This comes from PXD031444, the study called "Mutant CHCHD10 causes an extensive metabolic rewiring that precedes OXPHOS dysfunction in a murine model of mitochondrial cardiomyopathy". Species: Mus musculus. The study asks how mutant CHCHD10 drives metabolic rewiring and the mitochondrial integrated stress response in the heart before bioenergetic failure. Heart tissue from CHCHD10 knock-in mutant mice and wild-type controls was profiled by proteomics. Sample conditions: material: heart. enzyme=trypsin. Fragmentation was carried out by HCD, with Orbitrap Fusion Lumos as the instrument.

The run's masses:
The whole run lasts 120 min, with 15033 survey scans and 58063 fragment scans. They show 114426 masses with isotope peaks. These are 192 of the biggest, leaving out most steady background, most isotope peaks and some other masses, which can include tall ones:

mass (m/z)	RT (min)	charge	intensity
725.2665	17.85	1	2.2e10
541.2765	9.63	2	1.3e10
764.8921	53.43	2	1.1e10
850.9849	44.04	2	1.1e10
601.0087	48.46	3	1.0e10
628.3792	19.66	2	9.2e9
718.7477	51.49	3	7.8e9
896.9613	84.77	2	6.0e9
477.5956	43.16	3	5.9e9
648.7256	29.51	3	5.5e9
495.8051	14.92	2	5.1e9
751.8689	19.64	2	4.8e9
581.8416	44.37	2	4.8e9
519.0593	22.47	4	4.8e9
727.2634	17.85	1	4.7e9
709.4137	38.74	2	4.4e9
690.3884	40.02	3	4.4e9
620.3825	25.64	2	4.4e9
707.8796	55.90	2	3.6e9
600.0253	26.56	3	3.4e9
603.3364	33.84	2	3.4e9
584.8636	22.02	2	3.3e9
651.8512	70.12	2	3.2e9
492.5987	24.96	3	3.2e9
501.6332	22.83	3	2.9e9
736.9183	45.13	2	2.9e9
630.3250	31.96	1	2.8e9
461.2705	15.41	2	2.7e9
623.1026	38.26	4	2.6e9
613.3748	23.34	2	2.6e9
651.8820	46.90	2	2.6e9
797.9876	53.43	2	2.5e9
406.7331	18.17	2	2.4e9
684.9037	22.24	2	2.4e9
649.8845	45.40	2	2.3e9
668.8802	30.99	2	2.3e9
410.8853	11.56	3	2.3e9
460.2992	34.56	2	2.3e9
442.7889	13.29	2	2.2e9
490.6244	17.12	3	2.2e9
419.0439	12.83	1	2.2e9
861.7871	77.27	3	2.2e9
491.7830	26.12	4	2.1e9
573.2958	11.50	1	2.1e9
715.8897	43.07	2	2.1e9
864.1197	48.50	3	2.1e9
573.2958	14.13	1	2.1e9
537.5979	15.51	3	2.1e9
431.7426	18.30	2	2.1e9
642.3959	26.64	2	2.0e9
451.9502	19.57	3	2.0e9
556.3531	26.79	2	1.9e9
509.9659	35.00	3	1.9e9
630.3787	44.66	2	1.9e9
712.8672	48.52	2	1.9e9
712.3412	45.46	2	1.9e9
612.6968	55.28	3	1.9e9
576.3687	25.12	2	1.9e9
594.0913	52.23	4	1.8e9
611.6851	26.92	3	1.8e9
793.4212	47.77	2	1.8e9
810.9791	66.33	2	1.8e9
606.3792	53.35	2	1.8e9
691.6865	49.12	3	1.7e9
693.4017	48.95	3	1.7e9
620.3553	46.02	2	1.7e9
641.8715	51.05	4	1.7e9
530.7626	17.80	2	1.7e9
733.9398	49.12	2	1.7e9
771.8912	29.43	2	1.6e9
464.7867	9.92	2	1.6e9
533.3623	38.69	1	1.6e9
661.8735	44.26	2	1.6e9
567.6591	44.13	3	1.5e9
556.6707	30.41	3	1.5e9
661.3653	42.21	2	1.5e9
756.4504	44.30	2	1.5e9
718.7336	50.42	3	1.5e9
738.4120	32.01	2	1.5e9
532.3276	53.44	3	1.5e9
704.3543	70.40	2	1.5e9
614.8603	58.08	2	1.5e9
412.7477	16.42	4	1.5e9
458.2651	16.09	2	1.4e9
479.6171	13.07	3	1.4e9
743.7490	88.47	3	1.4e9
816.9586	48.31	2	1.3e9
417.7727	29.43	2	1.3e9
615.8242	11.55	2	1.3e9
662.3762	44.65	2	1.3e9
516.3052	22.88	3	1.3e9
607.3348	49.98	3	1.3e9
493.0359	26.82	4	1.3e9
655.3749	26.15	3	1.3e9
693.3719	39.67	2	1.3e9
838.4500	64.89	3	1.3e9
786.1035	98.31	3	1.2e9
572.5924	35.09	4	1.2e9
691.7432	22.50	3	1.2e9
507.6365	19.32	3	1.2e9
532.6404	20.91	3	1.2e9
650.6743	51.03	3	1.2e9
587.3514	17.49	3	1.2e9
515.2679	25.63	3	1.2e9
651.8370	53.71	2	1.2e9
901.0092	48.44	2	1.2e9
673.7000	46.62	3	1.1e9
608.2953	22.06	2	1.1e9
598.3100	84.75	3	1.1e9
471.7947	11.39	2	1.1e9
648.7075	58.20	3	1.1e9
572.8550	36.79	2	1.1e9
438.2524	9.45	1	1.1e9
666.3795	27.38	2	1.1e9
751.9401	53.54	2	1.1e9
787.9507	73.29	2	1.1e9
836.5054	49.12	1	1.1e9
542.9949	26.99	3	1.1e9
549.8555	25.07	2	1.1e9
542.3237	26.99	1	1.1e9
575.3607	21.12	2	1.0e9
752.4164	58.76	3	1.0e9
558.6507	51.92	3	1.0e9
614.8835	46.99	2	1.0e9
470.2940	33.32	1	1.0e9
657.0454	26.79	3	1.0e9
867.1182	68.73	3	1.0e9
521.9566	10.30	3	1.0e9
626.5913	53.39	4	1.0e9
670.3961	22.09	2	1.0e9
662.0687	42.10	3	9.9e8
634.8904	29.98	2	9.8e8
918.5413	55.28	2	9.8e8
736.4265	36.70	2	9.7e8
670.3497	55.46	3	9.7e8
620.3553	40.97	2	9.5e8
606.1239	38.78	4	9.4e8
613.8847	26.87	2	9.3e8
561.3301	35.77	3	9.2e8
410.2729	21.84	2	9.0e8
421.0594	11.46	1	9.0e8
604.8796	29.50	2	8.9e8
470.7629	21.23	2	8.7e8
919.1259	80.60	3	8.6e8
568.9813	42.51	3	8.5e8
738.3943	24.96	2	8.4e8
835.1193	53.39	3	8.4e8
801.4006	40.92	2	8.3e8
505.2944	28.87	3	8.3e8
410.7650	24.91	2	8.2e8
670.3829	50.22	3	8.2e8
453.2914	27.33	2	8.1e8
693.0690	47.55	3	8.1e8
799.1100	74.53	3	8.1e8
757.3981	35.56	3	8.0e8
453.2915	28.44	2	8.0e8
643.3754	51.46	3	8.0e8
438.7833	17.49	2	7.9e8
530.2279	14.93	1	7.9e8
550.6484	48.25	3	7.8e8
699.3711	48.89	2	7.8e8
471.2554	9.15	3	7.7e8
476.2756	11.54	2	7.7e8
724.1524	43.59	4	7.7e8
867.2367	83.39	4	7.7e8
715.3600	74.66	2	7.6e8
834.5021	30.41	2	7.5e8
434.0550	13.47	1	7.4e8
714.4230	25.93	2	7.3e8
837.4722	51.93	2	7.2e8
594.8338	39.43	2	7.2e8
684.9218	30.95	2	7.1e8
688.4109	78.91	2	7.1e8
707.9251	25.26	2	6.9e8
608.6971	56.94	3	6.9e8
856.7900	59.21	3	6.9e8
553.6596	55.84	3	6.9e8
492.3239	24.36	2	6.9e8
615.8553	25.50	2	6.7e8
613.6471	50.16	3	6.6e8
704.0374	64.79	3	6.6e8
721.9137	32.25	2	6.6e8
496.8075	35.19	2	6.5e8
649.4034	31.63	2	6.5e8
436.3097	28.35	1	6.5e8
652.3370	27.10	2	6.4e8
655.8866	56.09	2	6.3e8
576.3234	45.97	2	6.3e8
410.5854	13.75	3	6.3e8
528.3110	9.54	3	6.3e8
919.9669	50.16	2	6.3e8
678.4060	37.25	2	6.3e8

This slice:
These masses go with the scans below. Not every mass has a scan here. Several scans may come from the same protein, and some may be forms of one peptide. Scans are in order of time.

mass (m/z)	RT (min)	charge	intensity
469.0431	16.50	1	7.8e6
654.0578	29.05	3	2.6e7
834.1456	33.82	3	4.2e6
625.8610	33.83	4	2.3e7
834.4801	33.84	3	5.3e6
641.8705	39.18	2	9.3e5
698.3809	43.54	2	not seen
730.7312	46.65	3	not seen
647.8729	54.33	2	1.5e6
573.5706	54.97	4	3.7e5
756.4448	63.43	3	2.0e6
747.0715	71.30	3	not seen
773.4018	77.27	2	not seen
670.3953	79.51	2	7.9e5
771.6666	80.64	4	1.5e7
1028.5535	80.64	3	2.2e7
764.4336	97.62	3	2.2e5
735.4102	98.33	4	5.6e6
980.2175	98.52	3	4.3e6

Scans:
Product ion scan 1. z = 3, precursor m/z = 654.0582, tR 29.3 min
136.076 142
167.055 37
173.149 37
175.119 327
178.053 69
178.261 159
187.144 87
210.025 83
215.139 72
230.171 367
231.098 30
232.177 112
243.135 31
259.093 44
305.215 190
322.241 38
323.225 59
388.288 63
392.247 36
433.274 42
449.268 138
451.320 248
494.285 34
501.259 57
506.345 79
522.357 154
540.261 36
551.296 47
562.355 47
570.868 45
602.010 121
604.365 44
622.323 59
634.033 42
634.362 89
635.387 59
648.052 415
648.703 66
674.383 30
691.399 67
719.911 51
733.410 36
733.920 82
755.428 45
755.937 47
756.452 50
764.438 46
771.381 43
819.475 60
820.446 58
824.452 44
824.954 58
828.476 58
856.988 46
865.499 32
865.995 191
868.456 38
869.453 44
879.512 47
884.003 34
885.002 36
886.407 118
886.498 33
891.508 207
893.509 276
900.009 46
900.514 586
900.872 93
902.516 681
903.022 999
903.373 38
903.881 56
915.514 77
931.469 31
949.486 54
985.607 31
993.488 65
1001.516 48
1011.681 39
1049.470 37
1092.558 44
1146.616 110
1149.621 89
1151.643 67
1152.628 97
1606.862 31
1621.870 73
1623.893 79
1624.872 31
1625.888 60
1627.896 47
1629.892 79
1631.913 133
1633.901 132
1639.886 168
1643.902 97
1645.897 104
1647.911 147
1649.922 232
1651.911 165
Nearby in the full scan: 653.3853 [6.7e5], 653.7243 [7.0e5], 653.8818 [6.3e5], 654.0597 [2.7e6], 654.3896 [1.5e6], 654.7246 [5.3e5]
Ion assignments:
- 305.215: whole tag
- 451.320: y(1)
- 506.345: y(3)²⁺
- 562.355: b(2)
- 570.868: y(4)²⁺
- 635.387: y(5)²⁺
- 648.052: precursor-H2O³⁺
- 691.399: b(3)
- 755.428: b(7)²⁺
- 764.438: y(7)²⁺
- 820.446: b(4)
- 931.469: b(5)-H2O
- 949.486: b(5)
- 1011.681: y(3)
ID: K[+304.2071]EEEEK[+304.2071]QK[+304.2071]
P(correct): 70%
Close rivals: [+304.2071]-KEEEEK[+304.2071]QK[+304.2071] - 10%
Positional isomers that this scan does not fully resolve.
From: Intersectin-2 (Itsn2, Q9Z0R6), if the peptide is right

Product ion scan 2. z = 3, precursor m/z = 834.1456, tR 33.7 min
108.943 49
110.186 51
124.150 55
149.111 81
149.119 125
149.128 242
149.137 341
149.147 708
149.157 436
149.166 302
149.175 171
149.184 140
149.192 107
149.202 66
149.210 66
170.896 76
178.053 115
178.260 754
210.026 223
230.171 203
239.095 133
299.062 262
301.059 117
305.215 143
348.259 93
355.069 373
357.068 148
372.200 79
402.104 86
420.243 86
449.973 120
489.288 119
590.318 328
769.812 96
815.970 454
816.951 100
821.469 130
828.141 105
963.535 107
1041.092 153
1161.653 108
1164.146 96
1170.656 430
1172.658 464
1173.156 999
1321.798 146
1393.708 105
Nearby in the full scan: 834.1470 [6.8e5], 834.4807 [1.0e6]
Ion assignments:
- 305.215: whole tag
- 420.243: b(1)
- 489.288: y(6)²⁺
- 590.318: y(8)²⁺
- 821.469: y(5)
- 828.141: precursor-H2O³⁺
- 1041.092: y(14)²⁺
- 1321.798: b(7)
ID: [+304.2071]-DVGK[+304.2071]VVDSDRPEGSK[+304.2071]
P(correct): 90%
From: Cadherin-13 (Cdh13, Q9WTR5)

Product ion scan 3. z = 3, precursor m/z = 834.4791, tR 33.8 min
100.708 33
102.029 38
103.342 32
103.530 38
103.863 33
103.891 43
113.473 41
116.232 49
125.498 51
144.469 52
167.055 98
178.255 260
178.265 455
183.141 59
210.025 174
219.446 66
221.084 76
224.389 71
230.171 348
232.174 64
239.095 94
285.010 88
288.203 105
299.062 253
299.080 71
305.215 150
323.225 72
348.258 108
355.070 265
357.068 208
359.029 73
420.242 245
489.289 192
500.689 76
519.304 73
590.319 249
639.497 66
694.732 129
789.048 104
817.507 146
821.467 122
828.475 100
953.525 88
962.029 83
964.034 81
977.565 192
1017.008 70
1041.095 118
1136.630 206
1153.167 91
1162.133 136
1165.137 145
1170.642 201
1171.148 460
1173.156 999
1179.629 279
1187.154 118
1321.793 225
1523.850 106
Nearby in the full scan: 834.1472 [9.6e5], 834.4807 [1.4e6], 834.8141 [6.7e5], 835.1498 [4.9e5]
Ion assignments:
- 305.215: whole tag
- 420.242: b(1)
- 489.289: y(6)²⁺
- 519.304: b(2)
- 590.319: y(8)²⁺
- 821.467: y(5)
- 828.475: precursor-NH3³⁺
- 953.525: b(12)²⁺
- 977.565: y(6)
- 1041.095: y(14)²⁺
- 1179.629: y(8)
- 1321.793: b(7)
- 1523.850: b(9)
ID: [+304.2071]-DVGK[+304.2071]VVDSDRPEGSK[+304.2071] picked at isotope +1
P(correct): 75%
From: Cadherin-13 (Cdh13, Q9WTR5), if the peptide is right

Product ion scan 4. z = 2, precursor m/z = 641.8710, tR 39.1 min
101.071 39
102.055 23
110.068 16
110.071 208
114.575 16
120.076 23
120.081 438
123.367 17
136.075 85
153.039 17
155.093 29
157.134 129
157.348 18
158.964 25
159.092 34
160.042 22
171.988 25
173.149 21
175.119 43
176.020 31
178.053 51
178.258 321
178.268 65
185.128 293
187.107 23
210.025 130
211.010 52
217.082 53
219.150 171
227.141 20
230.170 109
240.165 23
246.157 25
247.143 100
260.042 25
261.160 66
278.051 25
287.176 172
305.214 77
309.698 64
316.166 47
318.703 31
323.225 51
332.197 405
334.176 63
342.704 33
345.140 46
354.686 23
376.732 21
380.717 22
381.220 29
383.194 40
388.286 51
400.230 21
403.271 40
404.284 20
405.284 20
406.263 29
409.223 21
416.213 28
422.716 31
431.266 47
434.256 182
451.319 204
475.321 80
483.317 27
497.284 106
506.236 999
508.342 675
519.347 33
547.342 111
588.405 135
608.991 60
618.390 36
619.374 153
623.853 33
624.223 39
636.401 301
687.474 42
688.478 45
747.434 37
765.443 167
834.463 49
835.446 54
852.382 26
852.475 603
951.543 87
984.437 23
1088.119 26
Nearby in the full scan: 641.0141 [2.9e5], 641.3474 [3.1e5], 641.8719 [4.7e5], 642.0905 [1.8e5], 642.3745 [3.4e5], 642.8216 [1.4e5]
Ion assignments:
- 101.071: immonium Q
- 102.055: immonium E
- 120.081: immonium F
- 157.134: a(2)
- 185.128: b(2)
- 187.107: int VS
- 217.082: int SE
- 219.150: int FV-CO
- 247.143: int FV
- 261.160: int LF
- 305.214: whole tag
- 316.166: int FVS-H2O
- 332.197: b(3)
- 334.176: int FVS
- 345.140: int SEQ
- 403.271: a(4)
- 431.266: b(4)
- 451.319: y(1)
- 508.342: y(2)
- 618.390: y(3)-H2O
- 619.374: y(3)-NH3
- 636.401: y(3)
- 747.434: y(4)-H2O
- 765.443: y(4)
- 834.463: y(5)-H2O
- 835.446: y(5)-NH3
- 852.475: y(5)
- 951.543: y(6)
ID: ALFVSEQGK[+304.2071]
P(correct): 99%
From: Complement factor B (Cfb, P04186)

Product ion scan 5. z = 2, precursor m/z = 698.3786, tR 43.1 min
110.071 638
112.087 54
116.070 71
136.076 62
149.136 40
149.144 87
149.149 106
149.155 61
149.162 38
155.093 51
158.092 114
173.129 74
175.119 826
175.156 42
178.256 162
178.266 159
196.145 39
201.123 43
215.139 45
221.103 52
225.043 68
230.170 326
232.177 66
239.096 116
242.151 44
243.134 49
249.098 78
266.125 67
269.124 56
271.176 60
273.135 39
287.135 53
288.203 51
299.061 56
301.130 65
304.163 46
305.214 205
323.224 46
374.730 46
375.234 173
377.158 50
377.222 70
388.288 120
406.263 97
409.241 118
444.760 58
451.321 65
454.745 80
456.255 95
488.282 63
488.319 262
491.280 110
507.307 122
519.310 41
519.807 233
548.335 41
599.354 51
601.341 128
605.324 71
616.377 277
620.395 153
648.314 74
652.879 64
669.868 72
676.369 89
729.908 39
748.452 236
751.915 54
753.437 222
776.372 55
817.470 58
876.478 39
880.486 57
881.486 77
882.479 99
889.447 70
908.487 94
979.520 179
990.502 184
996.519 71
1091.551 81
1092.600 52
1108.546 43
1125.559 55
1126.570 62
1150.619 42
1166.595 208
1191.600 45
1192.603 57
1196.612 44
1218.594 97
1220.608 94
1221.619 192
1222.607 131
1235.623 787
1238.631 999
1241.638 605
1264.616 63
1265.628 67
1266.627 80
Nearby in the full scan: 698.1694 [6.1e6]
Ion assignments:
- 112.087: immonium R-NH3
- 158.092: y(1)-NH3
- 175.119: y(1)
- 287.135: y(2)-NH3
- 304.163: y(2)
- 305.214: whole tag
- 406.263: b(1)
- 488.282: y(4)
- 507.307: b(2)
- 620.395: b(3)
- 648.314: y(5)
- 748.452: b(4)
- 776.372: y(6)
- 880.486: a(5)
- 889.447: y(7)
- 908.487: b(5)
- 979.520: b(6)
- 990.502: y(8)
- 1092.600: b(7)
ID: [+304.2071]-TTLQC[+57.0215]ALER
P(correct): 90%
From: F-box only protein 40 (Fbxo40, P62932)
Probable co-eluting peptide: [+304.2071]-ADK[+304.2071]DYHFK[+304.2071]VDNDENEHQLSLR, 5+, precursor 697.97. Ions: y(2) 288.203, y(3) 375.234, y(4) 488.319, b(2) 491.280, y(5) 616.377, y(6) 753.437, y(7) 882.479, y(8) 996.519, y(9) 1125.559

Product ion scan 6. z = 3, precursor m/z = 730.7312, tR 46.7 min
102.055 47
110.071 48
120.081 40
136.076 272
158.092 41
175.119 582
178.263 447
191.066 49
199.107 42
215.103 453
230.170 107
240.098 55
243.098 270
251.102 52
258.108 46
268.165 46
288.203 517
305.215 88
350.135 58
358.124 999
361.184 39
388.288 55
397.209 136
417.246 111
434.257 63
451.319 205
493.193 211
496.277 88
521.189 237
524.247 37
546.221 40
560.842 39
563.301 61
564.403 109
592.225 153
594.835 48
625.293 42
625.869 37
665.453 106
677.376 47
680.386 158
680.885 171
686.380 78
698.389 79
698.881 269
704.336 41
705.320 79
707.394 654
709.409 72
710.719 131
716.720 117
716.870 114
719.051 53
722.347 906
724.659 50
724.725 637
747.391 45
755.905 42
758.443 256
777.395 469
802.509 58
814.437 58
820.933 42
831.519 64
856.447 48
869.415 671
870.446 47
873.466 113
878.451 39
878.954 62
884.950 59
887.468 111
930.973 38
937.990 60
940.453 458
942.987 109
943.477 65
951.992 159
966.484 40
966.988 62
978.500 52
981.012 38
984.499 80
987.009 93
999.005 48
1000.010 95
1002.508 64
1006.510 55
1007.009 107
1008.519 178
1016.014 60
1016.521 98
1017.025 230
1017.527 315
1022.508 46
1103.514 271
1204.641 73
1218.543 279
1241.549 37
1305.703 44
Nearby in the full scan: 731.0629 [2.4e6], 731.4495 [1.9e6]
Ion assignments:
- 102.055: immonium E
- 158.092: y(1)-NH3
- 175.119: y(1)
- 288.203: y(2)
- 305.215: whole tag
- 417.246: y(3)
- 434.257: b(1)
- 563.301: b(2)
- 594.835: b(7)²⁺
- 698.389: y(11)-H2O²⁺
- 698.881: y(11)-NH3²⁺
- 707.394: y(11)²⁺
- 716.870: b(9)²⁺
- 724.725: precursor-H2O³⁺
- 755.905: y(12)-H2O²⁺
- 758.443: y(6)
- 777.395: b(4)
- 814.437: y(13)²⁺
- 856.447: y(7)-NH3
- 870.446: y(14)-NH3²⁺
- 873.466: y(7)
- 878.954: y(14)²⁺
- 887.468: b(12)²⁺
- 942.987: b(13)-H2O²⁺
- 943.477: b(13)-NH3²⁺
- 951.992: b(13)²⁺
- 984.499: y(8)-H2O
- 1000.010: b(14)-NH3²⁺
- 1002.508: y(8)
ID: [+304.2071]-EEVDVRREDLVEEIR
P(correct): 99%
From: Histidine--tRNA ligase, cytoplasmic (Hars1, Q61035)

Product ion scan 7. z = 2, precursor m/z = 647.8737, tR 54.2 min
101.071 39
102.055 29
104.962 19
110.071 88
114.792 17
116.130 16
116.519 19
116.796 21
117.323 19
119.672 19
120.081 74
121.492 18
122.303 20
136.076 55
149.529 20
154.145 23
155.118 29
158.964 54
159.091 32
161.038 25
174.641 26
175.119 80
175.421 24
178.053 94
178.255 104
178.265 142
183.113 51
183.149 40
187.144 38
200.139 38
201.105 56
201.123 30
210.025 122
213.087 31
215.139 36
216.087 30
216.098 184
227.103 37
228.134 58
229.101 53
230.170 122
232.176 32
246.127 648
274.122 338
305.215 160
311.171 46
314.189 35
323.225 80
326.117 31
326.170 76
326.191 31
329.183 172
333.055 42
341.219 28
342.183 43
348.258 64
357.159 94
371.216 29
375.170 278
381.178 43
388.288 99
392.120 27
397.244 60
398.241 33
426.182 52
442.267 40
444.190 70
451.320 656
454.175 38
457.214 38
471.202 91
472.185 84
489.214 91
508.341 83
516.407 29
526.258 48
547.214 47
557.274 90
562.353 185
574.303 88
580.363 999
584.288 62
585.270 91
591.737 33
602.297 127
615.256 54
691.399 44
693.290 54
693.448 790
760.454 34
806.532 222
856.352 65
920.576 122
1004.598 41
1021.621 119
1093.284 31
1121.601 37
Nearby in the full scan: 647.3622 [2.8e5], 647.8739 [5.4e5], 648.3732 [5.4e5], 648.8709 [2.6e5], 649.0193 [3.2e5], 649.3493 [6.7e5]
Ion assignments:
- 102.055: immonium E
- 187.144: int LT-CO
- 200.139: int NL-CO
- 215.139: int LT
- 216.098: int TN
- 228.134: int NL
- 246.127: a(2)
- 274.122: b(2)
- 305.215: whole tag
- 311.171: int LTN-H2O
- 329.183: int LTN
- 341.219: int NLI
- 357.159: b(3)-H2O
- 375.170: b(3)
- 442.267: int LTNL
- 451.320: y(1)
- 471.202: b(4)-H2O
- 472.185: b(4)-NH3
- 489.214: b(4)
- 562.353: y(2)-H2O
- 574.303: a(5)
- 580.363: y(2)
- 584.288: b(5)-H2O
- 585.270: b(5)-NH3
- 602.297: b(5)
- 693.448: y(3)
- 806.532: y(4)
- 920.576: y(5)
- 1004.598: y(6)-NH3
- 1021.621: y(6)
ID: C[+57.0215]LTNLIEK[+304.2071]
P(correct): 99%
From: Complement factor B (Cfb, P04186)

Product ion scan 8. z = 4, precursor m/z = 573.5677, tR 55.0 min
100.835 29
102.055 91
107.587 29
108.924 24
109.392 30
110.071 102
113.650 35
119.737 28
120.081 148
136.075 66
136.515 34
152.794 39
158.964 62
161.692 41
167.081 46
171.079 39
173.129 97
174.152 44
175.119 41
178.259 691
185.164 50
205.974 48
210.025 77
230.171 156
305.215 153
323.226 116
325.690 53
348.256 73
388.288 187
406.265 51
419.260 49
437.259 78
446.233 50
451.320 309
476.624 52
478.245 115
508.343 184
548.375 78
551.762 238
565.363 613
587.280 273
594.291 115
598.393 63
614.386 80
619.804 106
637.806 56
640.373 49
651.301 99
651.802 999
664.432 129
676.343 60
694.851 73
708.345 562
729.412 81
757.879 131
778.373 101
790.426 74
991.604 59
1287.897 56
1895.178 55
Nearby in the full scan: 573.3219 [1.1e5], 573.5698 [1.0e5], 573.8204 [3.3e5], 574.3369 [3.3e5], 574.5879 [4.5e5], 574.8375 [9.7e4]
Ion assignments:
- 102.055: immonium E
- 110.071: immonium H
- 305.215: whole tag
- 406.265: b(1)
- 451.320: y(1)
- 478.245: b(6)²⁺
- 508.343: y(2)
- 551.762: b(7)²⁺
- 565.363: y(3)
- 587.280: b(8)²⁺
- 640.373: b(3)
- 651.802: b(9)²⁺
- 664.432: y(4)
- 708.345: b(10)²⁺
- 757.879: b(11)²⁺
ID: [+304.2071]-TPHAEDM[+15.9949]AELVIVGGK[+304.2071]
P(correct): 99%
From: Cadherin-13 (Cdh13, Q9WTR5)

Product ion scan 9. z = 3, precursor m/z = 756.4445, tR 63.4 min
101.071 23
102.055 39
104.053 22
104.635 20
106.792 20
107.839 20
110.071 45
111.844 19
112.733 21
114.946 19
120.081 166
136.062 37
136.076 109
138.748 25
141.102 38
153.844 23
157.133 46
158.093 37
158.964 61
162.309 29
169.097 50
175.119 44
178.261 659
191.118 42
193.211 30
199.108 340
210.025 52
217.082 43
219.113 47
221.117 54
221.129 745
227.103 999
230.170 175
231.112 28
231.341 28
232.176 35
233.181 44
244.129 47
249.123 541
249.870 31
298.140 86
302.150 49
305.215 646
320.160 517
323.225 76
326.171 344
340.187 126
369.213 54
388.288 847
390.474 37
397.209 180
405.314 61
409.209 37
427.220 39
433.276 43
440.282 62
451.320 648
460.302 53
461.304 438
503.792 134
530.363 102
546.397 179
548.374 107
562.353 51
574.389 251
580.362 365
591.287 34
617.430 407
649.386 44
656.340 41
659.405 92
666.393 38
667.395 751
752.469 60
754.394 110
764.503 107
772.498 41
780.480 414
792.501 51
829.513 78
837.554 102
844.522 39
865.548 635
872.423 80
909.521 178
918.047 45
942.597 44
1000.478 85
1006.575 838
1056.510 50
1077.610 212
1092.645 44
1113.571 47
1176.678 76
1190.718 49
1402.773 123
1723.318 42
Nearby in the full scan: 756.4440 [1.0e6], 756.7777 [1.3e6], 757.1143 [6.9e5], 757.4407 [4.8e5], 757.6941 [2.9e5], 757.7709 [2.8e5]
Ion assignments:
- 102.055: immonium E
- 120.081: immonium F
- 141.102: int AP-CO
- 169.097: int AP
- 191.118: int FA-CO
- 199.108: int PE-CO
- 217.082: int SE
- 219.113: int FA
- 221.129: a(2)
- 227.103: int PE
- 231.112: b(2)-H2O
- 249.123: b(2)
- 298.140: int APE
- 302.150: b(3)-H2O
- 305.215: whole tag
- 320.160: b(3)
- 326.171: int PEV
- 340.187: int PEL
- 397.209: int PEVA
- 427.220: int PELS
- 433.276: b(5)²⁺
- 451.320: y(1)
- 503.792: y(6)²⁺
- 530.363: int K[+304.2071]P
- 546.397: int IK[+304.2071]
- 562.353: y(2)-H2O
- 580.362: y(2)
- 617.430: int AIK[+304.2071]
- 649.386: y(3)-H2O
- 659.405: int K[+304.2071]PE
- 667.395: y(3)
- 764.503: int FAIK[+304.2071]
- 780.480: y(4)
- 837.554: a(5)
- 865.548: b(5)
- 909.521: y(5)
- 918.047: y(11)²⁺
- 1006.575: y(6)
- 1077.610: y(7)
- 1176.678: y(8)
- 1190.718: b(8)
- 1402.773: y(10)
ID: TFAIK[+304.2071]PEVAPELSEK[+304.2071]
P(correct): 99%
From: F-box only protein 40 (Fbxo40, P62932)

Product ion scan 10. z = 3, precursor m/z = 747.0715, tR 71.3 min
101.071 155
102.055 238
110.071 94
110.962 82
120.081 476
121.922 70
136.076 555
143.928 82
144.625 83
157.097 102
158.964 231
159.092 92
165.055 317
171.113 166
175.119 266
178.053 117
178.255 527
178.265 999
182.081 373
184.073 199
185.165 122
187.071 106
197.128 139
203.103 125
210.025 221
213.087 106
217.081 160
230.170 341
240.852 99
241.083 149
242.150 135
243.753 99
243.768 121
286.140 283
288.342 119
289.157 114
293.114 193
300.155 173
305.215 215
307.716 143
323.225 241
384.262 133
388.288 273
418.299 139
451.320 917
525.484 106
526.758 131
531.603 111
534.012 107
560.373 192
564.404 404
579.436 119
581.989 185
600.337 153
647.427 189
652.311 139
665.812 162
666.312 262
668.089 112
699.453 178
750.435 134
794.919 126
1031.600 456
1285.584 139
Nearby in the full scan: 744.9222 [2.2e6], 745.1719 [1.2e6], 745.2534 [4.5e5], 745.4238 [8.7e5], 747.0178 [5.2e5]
Ion assignments: none
ID: unknown

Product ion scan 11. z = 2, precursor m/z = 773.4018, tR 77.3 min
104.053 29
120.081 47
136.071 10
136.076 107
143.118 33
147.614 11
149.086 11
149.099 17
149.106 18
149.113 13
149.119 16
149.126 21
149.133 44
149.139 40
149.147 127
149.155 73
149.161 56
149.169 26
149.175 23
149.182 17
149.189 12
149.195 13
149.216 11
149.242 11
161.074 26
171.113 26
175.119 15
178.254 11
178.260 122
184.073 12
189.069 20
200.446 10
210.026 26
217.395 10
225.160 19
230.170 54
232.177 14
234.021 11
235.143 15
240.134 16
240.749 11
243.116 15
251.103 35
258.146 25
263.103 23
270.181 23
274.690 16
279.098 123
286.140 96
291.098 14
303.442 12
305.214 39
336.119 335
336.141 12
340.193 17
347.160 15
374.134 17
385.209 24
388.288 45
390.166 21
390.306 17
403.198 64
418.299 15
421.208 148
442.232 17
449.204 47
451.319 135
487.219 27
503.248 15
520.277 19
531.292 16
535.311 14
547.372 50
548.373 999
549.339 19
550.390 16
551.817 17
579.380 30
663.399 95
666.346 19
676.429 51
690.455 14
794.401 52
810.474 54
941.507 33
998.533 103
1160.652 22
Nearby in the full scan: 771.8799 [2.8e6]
Ion assignments:
- 104.053: immonium M
- 120.081: immonium F
- 136.076: immonium Y
- 143.118: int GL-CO
- 161.074: int GM-CO
- 171.113: int GL
- 189.069: int GM
- 251.103: a(2)
- 263.103: int FD
- 270.181: int GLV
- 279.098: b(2)
- 286.140: int DGL
- 305.214: whole tag
- 336.119: b(3)
- 385.209: int DGLV
- 421.208: a(4)
- 449.204: b(4)
- 451.319: y(1)
- 548.373: y(2)
- 663.399: y(3)
- 810.474: y(4)
- 941.507: y(5)
- 998.533: y(6)
ID: YDGLVGMFDPK[+304.2071]
P(correct): 99%
From: Histidine--tRNA ligase, cytoplasmic (Hars1, Q61035)

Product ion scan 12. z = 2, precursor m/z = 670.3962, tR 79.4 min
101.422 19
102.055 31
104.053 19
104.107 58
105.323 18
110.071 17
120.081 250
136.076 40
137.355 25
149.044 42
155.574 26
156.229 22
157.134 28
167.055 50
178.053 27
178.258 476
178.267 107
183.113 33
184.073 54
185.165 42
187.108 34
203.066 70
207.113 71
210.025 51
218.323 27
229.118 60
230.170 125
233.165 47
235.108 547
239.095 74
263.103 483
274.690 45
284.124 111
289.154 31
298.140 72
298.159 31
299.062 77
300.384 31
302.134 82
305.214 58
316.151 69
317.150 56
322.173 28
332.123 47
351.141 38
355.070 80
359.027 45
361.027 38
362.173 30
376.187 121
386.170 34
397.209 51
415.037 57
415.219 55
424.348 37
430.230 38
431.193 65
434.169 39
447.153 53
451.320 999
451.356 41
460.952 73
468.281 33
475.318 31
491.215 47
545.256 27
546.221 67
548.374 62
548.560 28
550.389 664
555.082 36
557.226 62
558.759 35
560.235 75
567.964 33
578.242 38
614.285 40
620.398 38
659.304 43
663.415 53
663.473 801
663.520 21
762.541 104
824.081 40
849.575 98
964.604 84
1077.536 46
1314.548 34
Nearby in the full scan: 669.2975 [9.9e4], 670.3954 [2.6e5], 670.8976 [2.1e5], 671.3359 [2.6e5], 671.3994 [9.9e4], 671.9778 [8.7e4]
Ion assignments:
- 120.081: immonium F
- 187.108: int SV
- 203.066: int DS
- 229.118: int ID
- 235.108: a(2)
- 263.103: b(2)
- 284.124: int DSV-H2O
- 298.140: int IDS-H2O
- 302.134: int DSV
- 305.214: whole tag
- 316.151: int IDS
- 376.187: b(3)
- 415.219: int IDSV
- 451.320: y(1)
- 491.215: b(4)
- 550.389: y(2)
- 560.235: b(5)-H2O
- 578.242: b(5)
- 659.304: b(6)-H2O
- 663.473: y(3)
- 762.541: y(4)
- 849.575: y(5)
- 964.604: y(6)
ID: DFIDSVLVK[+304.2071]
P(correct): 99%
From: TOM1-like protein 2 (Tom1l2, Q5SRX1)

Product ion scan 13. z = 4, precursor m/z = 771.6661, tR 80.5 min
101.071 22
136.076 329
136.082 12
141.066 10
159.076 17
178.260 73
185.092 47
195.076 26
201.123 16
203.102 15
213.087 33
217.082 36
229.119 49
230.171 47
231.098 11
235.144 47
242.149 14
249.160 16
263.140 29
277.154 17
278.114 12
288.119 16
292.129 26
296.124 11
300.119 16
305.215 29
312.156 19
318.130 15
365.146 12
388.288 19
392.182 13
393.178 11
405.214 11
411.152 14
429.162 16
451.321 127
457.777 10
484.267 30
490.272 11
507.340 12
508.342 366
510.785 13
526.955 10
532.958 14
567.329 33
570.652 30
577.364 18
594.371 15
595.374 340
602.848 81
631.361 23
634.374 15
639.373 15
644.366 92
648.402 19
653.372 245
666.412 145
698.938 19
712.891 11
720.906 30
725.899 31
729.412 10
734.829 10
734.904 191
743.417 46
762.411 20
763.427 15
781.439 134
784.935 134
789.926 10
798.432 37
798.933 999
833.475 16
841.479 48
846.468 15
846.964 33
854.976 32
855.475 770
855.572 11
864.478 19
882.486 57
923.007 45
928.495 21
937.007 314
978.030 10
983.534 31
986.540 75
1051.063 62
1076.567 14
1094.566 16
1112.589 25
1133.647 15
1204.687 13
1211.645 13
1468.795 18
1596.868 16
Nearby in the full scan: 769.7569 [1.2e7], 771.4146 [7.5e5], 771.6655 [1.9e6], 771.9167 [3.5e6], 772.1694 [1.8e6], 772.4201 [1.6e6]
Ion assignments:
- 101.071: immonium Q
- 136.076: immonium Y
- 141.066: int AS-H2O
- 159.076: int AS
- 185.092: int TT-H2O
- 201.123: int LD-CO
- 203.102: int TT
- 213.087: int ET-H2O
- 217.082: int TD
- 229.119: int LD
- 231.098: int ET
- 235.144: int YV-CO
- 242.149: int QL
- 249.160: int LY-CO
- 263.140: int YV
- 277.154: int LY
- 288.119: int TDA
- 292.129: int YQ
- 300.119: int TTD-H2O
- 305.215: whole tag
- 318.130: int TTD
- 392.182: int YVE
- 393.178: int TYQ
- 405.214: int YQL
- 451.321: y(1)
- 508.342: y(2)
- 510.785: b(6)²⁺
- 567.329: b(7)²⁺
- 577.364: y(3)-H2O
- 595.374: y(3)
- 602.848: b(8)²⁺
- 634.374: b(3)
- 644.366: b(9)-H2O²⁺
- 648.402: y(4)-H2O
- 653.372: b(9)²⁺
- 666.412: y(4)
- 725.899: b(10)-H2O²⁺
- 734.904: b(10)²⁺
- 763.427: y(5)-H2O
- 781.439: y(5)
- 789.926: b(11)-H2O²⁺
- 798.933: b(11)²⁺
- 846.468: b(12)-H2O²⁺
- 846.964: b(12)-NH3²⁺
- 855.475: b(12)²⁺
- 864.478: y(6)-H2O
- 882.486: y(6)
- 928.495: b(13)-NH3²⁺
- 937.007: b(13)²⁺
- 978.030: b(14)-NH3²⁺
- 983.534: y(7)
- 986.540: b(14)²⁺
- 1051.063: b(15)²⁺
- 1094.566: y(8)-H2O
- 1133.647: b(7)
- 1204.687: b(8)
- 1211.645: y(9)
- 1468.795: b(10)
- 1596.868: b(11)
ID: [+304.2071]-TLDRETIATYQLYVETTDASGK[+304.2071]
P(correct): 99%
From: Cadherin-13 (Cdh13, Q9WTR5)

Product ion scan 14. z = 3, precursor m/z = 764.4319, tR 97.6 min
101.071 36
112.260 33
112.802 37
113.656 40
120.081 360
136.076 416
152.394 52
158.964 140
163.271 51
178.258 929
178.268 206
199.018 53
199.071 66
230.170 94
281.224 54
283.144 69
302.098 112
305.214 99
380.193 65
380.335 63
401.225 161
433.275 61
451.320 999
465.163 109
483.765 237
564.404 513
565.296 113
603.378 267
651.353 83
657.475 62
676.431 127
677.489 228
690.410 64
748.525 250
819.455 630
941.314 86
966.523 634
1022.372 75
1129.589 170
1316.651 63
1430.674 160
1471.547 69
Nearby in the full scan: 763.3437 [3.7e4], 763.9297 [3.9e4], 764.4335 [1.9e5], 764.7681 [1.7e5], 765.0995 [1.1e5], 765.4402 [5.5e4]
Ion assignments:
- 101.071: immonium Q
- 120.081: immonium F
- 136.076: immonium Y
- 302.098: int ADD
- 305.214: whole tag
- 433.275: b(1)
- 451.320: y(1)
- 465.163: int YADD
- 564.404: y(2)
- 603.378: b(3)
- 677.489: y(3)
- 690.410: b(4)
- 748.525: y(4)
- 819.455: b(5)
- 966.523: b(6)
- 1129.589: b(7)
- 1430.674: b(10)
ID: [+304.2071]-QGISEFYADDIALLK[+304.2071]
P(correct): 99%
From: a variant or close relative of Complement factor B (Cfb, P04186)

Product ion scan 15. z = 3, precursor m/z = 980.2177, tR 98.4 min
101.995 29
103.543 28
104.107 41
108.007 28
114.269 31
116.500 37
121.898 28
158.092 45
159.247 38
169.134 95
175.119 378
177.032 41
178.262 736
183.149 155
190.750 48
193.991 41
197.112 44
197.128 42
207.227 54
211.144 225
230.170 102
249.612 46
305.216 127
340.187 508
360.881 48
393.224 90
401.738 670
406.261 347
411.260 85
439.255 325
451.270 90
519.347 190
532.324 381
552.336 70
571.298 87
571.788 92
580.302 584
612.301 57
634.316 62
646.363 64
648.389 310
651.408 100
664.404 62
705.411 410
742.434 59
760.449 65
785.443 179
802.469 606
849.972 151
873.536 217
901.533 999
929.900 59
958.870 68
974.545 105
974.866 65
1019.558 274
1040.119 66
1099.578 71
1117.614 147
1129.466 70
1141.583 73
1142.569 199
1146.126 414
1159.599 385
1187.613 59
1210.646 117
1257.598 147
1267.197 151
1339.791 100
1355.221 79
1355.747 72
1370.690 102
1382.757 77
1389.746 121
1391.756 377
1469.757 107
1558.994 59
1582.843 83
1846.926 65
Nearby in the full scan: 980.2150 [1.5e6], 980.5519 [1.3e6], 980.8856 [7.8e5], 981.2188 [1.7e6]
Ion assignments:
- 158.092: y(1)-NH3
- 169.134: int PV-CO
- 175.119: y(1)
- 183.149: int PL-CO
- 197.128: int PV
- 211.144: int PL
- 305.216: whole tag
- 340.187: int PLE
- 393.224: y(6)-NH3²⁺
- 401.738: y(6)²⁺
- 406.261: b(1)
- 439.255: int VPLE
- 519.347: b(2)
- 532.324: y(4)
- 552.336: int PLEVI
- 571.298: y(9)-H2O²⁺
- 571.788: y(9)-NH3²⁺
- 580.302: y(9)²⁺
- 648.389: b(3)
- 651.408: int PLEVIV
- 705.411: b(4)
- 785.443: y(6)-NH3
- 802.469: b(5)
- 849.972: y(14)²⁺
- 873.536: a(6)
- 901.533: b(6)
- 974.545: precursor-NH3³⁺
- 1019.558: y(17)²⁺
- 1117.614: y(19)²⁺
- 1141.583: y(9)-H2O
- 1142.569: y(9)-NH3
- 1146.126: y(20)²⁺
- 1159.599: y(9)
- 1210.646: y(21)²⁺
- 1257.598: y(10)-NH3
- 1267.197: y(22)²⁺
- 1339.791: b(10)
- 1370.690: y(11)-NH3
- 1382.757: b(22)²⁺
- 1469.757: y(12)-NH3
- 1582.843: y(13)-NH3
ID: [+304.2071]-TLEGPVPLEVIVIDQNDNRPIFR
P(correct): 99%
From: Cadherin-13 (Cdh13, Q9WTR5)

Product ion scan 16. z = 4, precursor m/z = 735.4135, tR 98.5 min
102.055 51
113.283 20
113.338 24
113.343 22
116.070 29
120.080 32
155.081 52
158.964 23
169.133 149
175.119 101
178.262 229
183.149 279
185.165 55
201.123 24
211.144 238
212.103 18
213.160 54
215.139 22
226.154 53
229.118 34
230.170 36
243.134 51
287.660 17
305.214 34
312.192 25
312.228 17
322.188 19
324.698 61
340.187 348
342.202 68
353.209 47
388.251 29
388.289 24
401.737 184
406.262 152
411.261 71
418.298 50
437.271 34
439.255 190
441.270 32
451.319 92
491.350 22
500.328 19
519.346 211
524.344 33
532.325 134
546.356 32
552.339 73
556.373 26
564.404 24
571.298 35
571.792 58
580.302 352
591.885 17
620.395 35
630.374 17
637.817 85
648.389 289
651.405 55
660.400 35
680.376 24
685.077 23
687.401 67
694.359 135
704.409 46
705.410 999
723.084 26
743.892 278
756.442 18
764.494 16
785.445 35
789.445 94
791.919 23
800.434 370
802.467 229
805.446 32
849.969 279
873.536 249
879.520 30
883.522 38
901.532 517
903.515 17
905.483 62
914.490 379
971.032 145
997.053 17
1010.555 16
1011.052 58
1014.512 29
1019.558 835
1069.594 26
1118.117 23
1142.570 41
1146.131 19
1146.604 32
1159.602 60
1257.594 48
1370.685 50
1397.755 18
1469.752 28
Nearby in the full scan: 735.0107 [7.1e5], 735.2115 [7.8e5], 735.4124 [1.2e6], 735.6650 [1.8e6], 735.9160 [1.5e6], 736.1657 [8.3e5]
The same neutral mass as scan 15, in a different charge state and at about the same time. The peaks in common include that scan's y(1), y(4), y(6)²⁺, y(9), y(9)²⁺, y(14)²⁺, y(17)²⁺ and y(20)²⁺.
Ion assignments:
- 102.055: immonium E
- 120.080: immonium F
- 155.081: int GP
- 175.119: y(1)
- 183.149: int PL-CO
- 185.165: int VI-CO
- 201.123: int EV-CO
- 211.144: int PL
- 213.160: int VI
- 215.139: int LE-CO
- 229.118: int EV
- 243.134: int LE
- 305.214: whole tag
- 312.228: int VIV
- 322.188: y(2)
- 340.187: int PLE
- 342.202: int LEV
- 401.737: y(6)²⁺
- 406.262: b(1)
- 439.255: int VPLE
- 441.270: int EVIV
- 491.350: a(2)
- 519.346: b(2)
- 532.325: y(4)
- 552.339: int PLEVI
- 571.298: y(9)-H2O²⁺
- 571.792: y(9)-NH3²⁺
- 580.302: y(9)²⁺
- 620.395: a(3)
- 630.374: b(3)-H2O
- 637.817: y(10)²⁺
- 648.389: b(3)
- 651.405: int PLEVIV
- 687.401: b(4)-H2O
- 694.359: y(11)²⁺
- 705.410: b(4)
- 743.892: y(12)²⁺
- 785.445: y(6)-NH3
- 791.919: y(13)-NH3²⁺
- 800.434: y(13)²⁺
- 802.467: b(5)
- 849.969: y(14)²⁺
- 873.536: a(6)
- 883.522: b(6)-H2O
- 901.532: b(6)
- 905.483: y(15)-H2O²⁺
- 914.490: y(15)²⁺
- 971.032: y(16)²⁺
- 1010.555: y(17)-H2O²⁺
- 1011.052: y(17)-NH3²⁺
- 1014.512: y(8)-NH3
- 1019.558: y(17)²⁺
- 1142.570: y(9)-NH3
- 1146.131: y(20)²⁺
- 1159.602: y(9)
- 1257.594: y(10)-NH3
- 1370.685: y(11)-NH3
- 1469.752: y(12)-NH3
ID: [+304.2071]-TLEGPVPLEVIVIDQNDNRPIFR
P(correct): 99%
From: Cadherin-13 (Cdh13, Q9WTR5)

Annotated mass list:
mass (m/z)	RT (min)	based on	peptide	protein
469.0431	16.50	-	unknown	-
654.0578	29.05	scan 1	K[+304.2071]EEEEK[+304.2071]QK[+304.2071] (uncertain)	Itsn2, if the peptide is right
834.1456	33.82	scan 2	[+304.2071]-DVGK[+304.2071]VVDSDRPEGSK[+304.2071]	Cdh13
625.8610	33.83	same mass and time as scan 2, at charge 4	[+304.2071]-DVGK[+304.2071]VVDSDRPEGSK[+304.2071]	Cdh13
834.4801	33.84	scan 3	[+304.2071]-DVGK[+304.2071]VVDSDRPEGSK[+304.2071] picked at isotope +1 (uncertain)	Cdh13, if the peptide is right
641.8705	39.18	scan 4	ALFVSEQGK[+304.2071]	Cfb
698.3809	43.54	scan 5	[+304.2071]-TTLQC[+57.0215]ALER	Fbxo40
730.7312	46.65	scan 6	[+304.2071]-EEVDVRREDLVEEIR	Hars1
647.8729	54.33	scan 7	C[+57.0215]LTNLIEK[+304.2071]	Cfb
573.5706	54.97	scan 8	[+304.2071]-TPHAEDM[+15.9949]AELVIVGGK[+304.2071]	Cdh13
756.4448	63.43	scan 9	TFAIK[+304.2071]PEVAPELSEK[+304.2071]	Fbxo40
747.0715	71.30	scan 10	unknown	-
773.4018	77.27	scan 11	YDGLVGMFDPK[+304.2071]	Hars1
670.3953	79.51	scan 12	DFIDSVLVK[+304.2071]	Tom1l2
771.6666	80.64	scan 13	[+304.2071]-TLDRETIATYQLYVETTDASGK[+304.2071]	Cdh13
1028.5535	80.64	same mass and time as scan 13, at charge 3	[+304.2071]-TLDRETIATYQLYVETTDASGK[+304.2071]	Cdh13
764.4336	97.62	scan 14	[+304.2071]-QGISEFYADDIALLK[+304.2071]	a variant or close relative of Cfb
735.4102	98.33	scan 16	[+304.2071]-TLEGPVPLEVIVIDQNDNRPIFR	Cdh13
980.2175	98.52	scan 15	[+304.2071]-TLEGPVPLEVIVIDQNDNRPIFR	Cdh13

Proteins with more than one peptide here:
- Scans 2, 8, 13, 15 and 16: 4 peptides of Cadherin-13 (Cdh13, Q9WTR5). These scans cover residues 100-115, 158-172 and 202-246 of its 714 residues. Scan 3 may belong here too.
- Scans 4, 7 and 14: 3 peptides of Complement factor B (Cfb, P04186) or of its close relatives.
- Scans 5 and 9: 2 peptides of F-box only protein 40 (Fbxo40, P62932). These scans cover residues 399-407 and 544-558 of its 710 residues.
- Scans 6 and 11: 2 peptides of Histidine--tRNA ligase, cytoplasmic (Hars1, Q61035). These scans cover residues 363-373 and 485-499 of its 509 residues.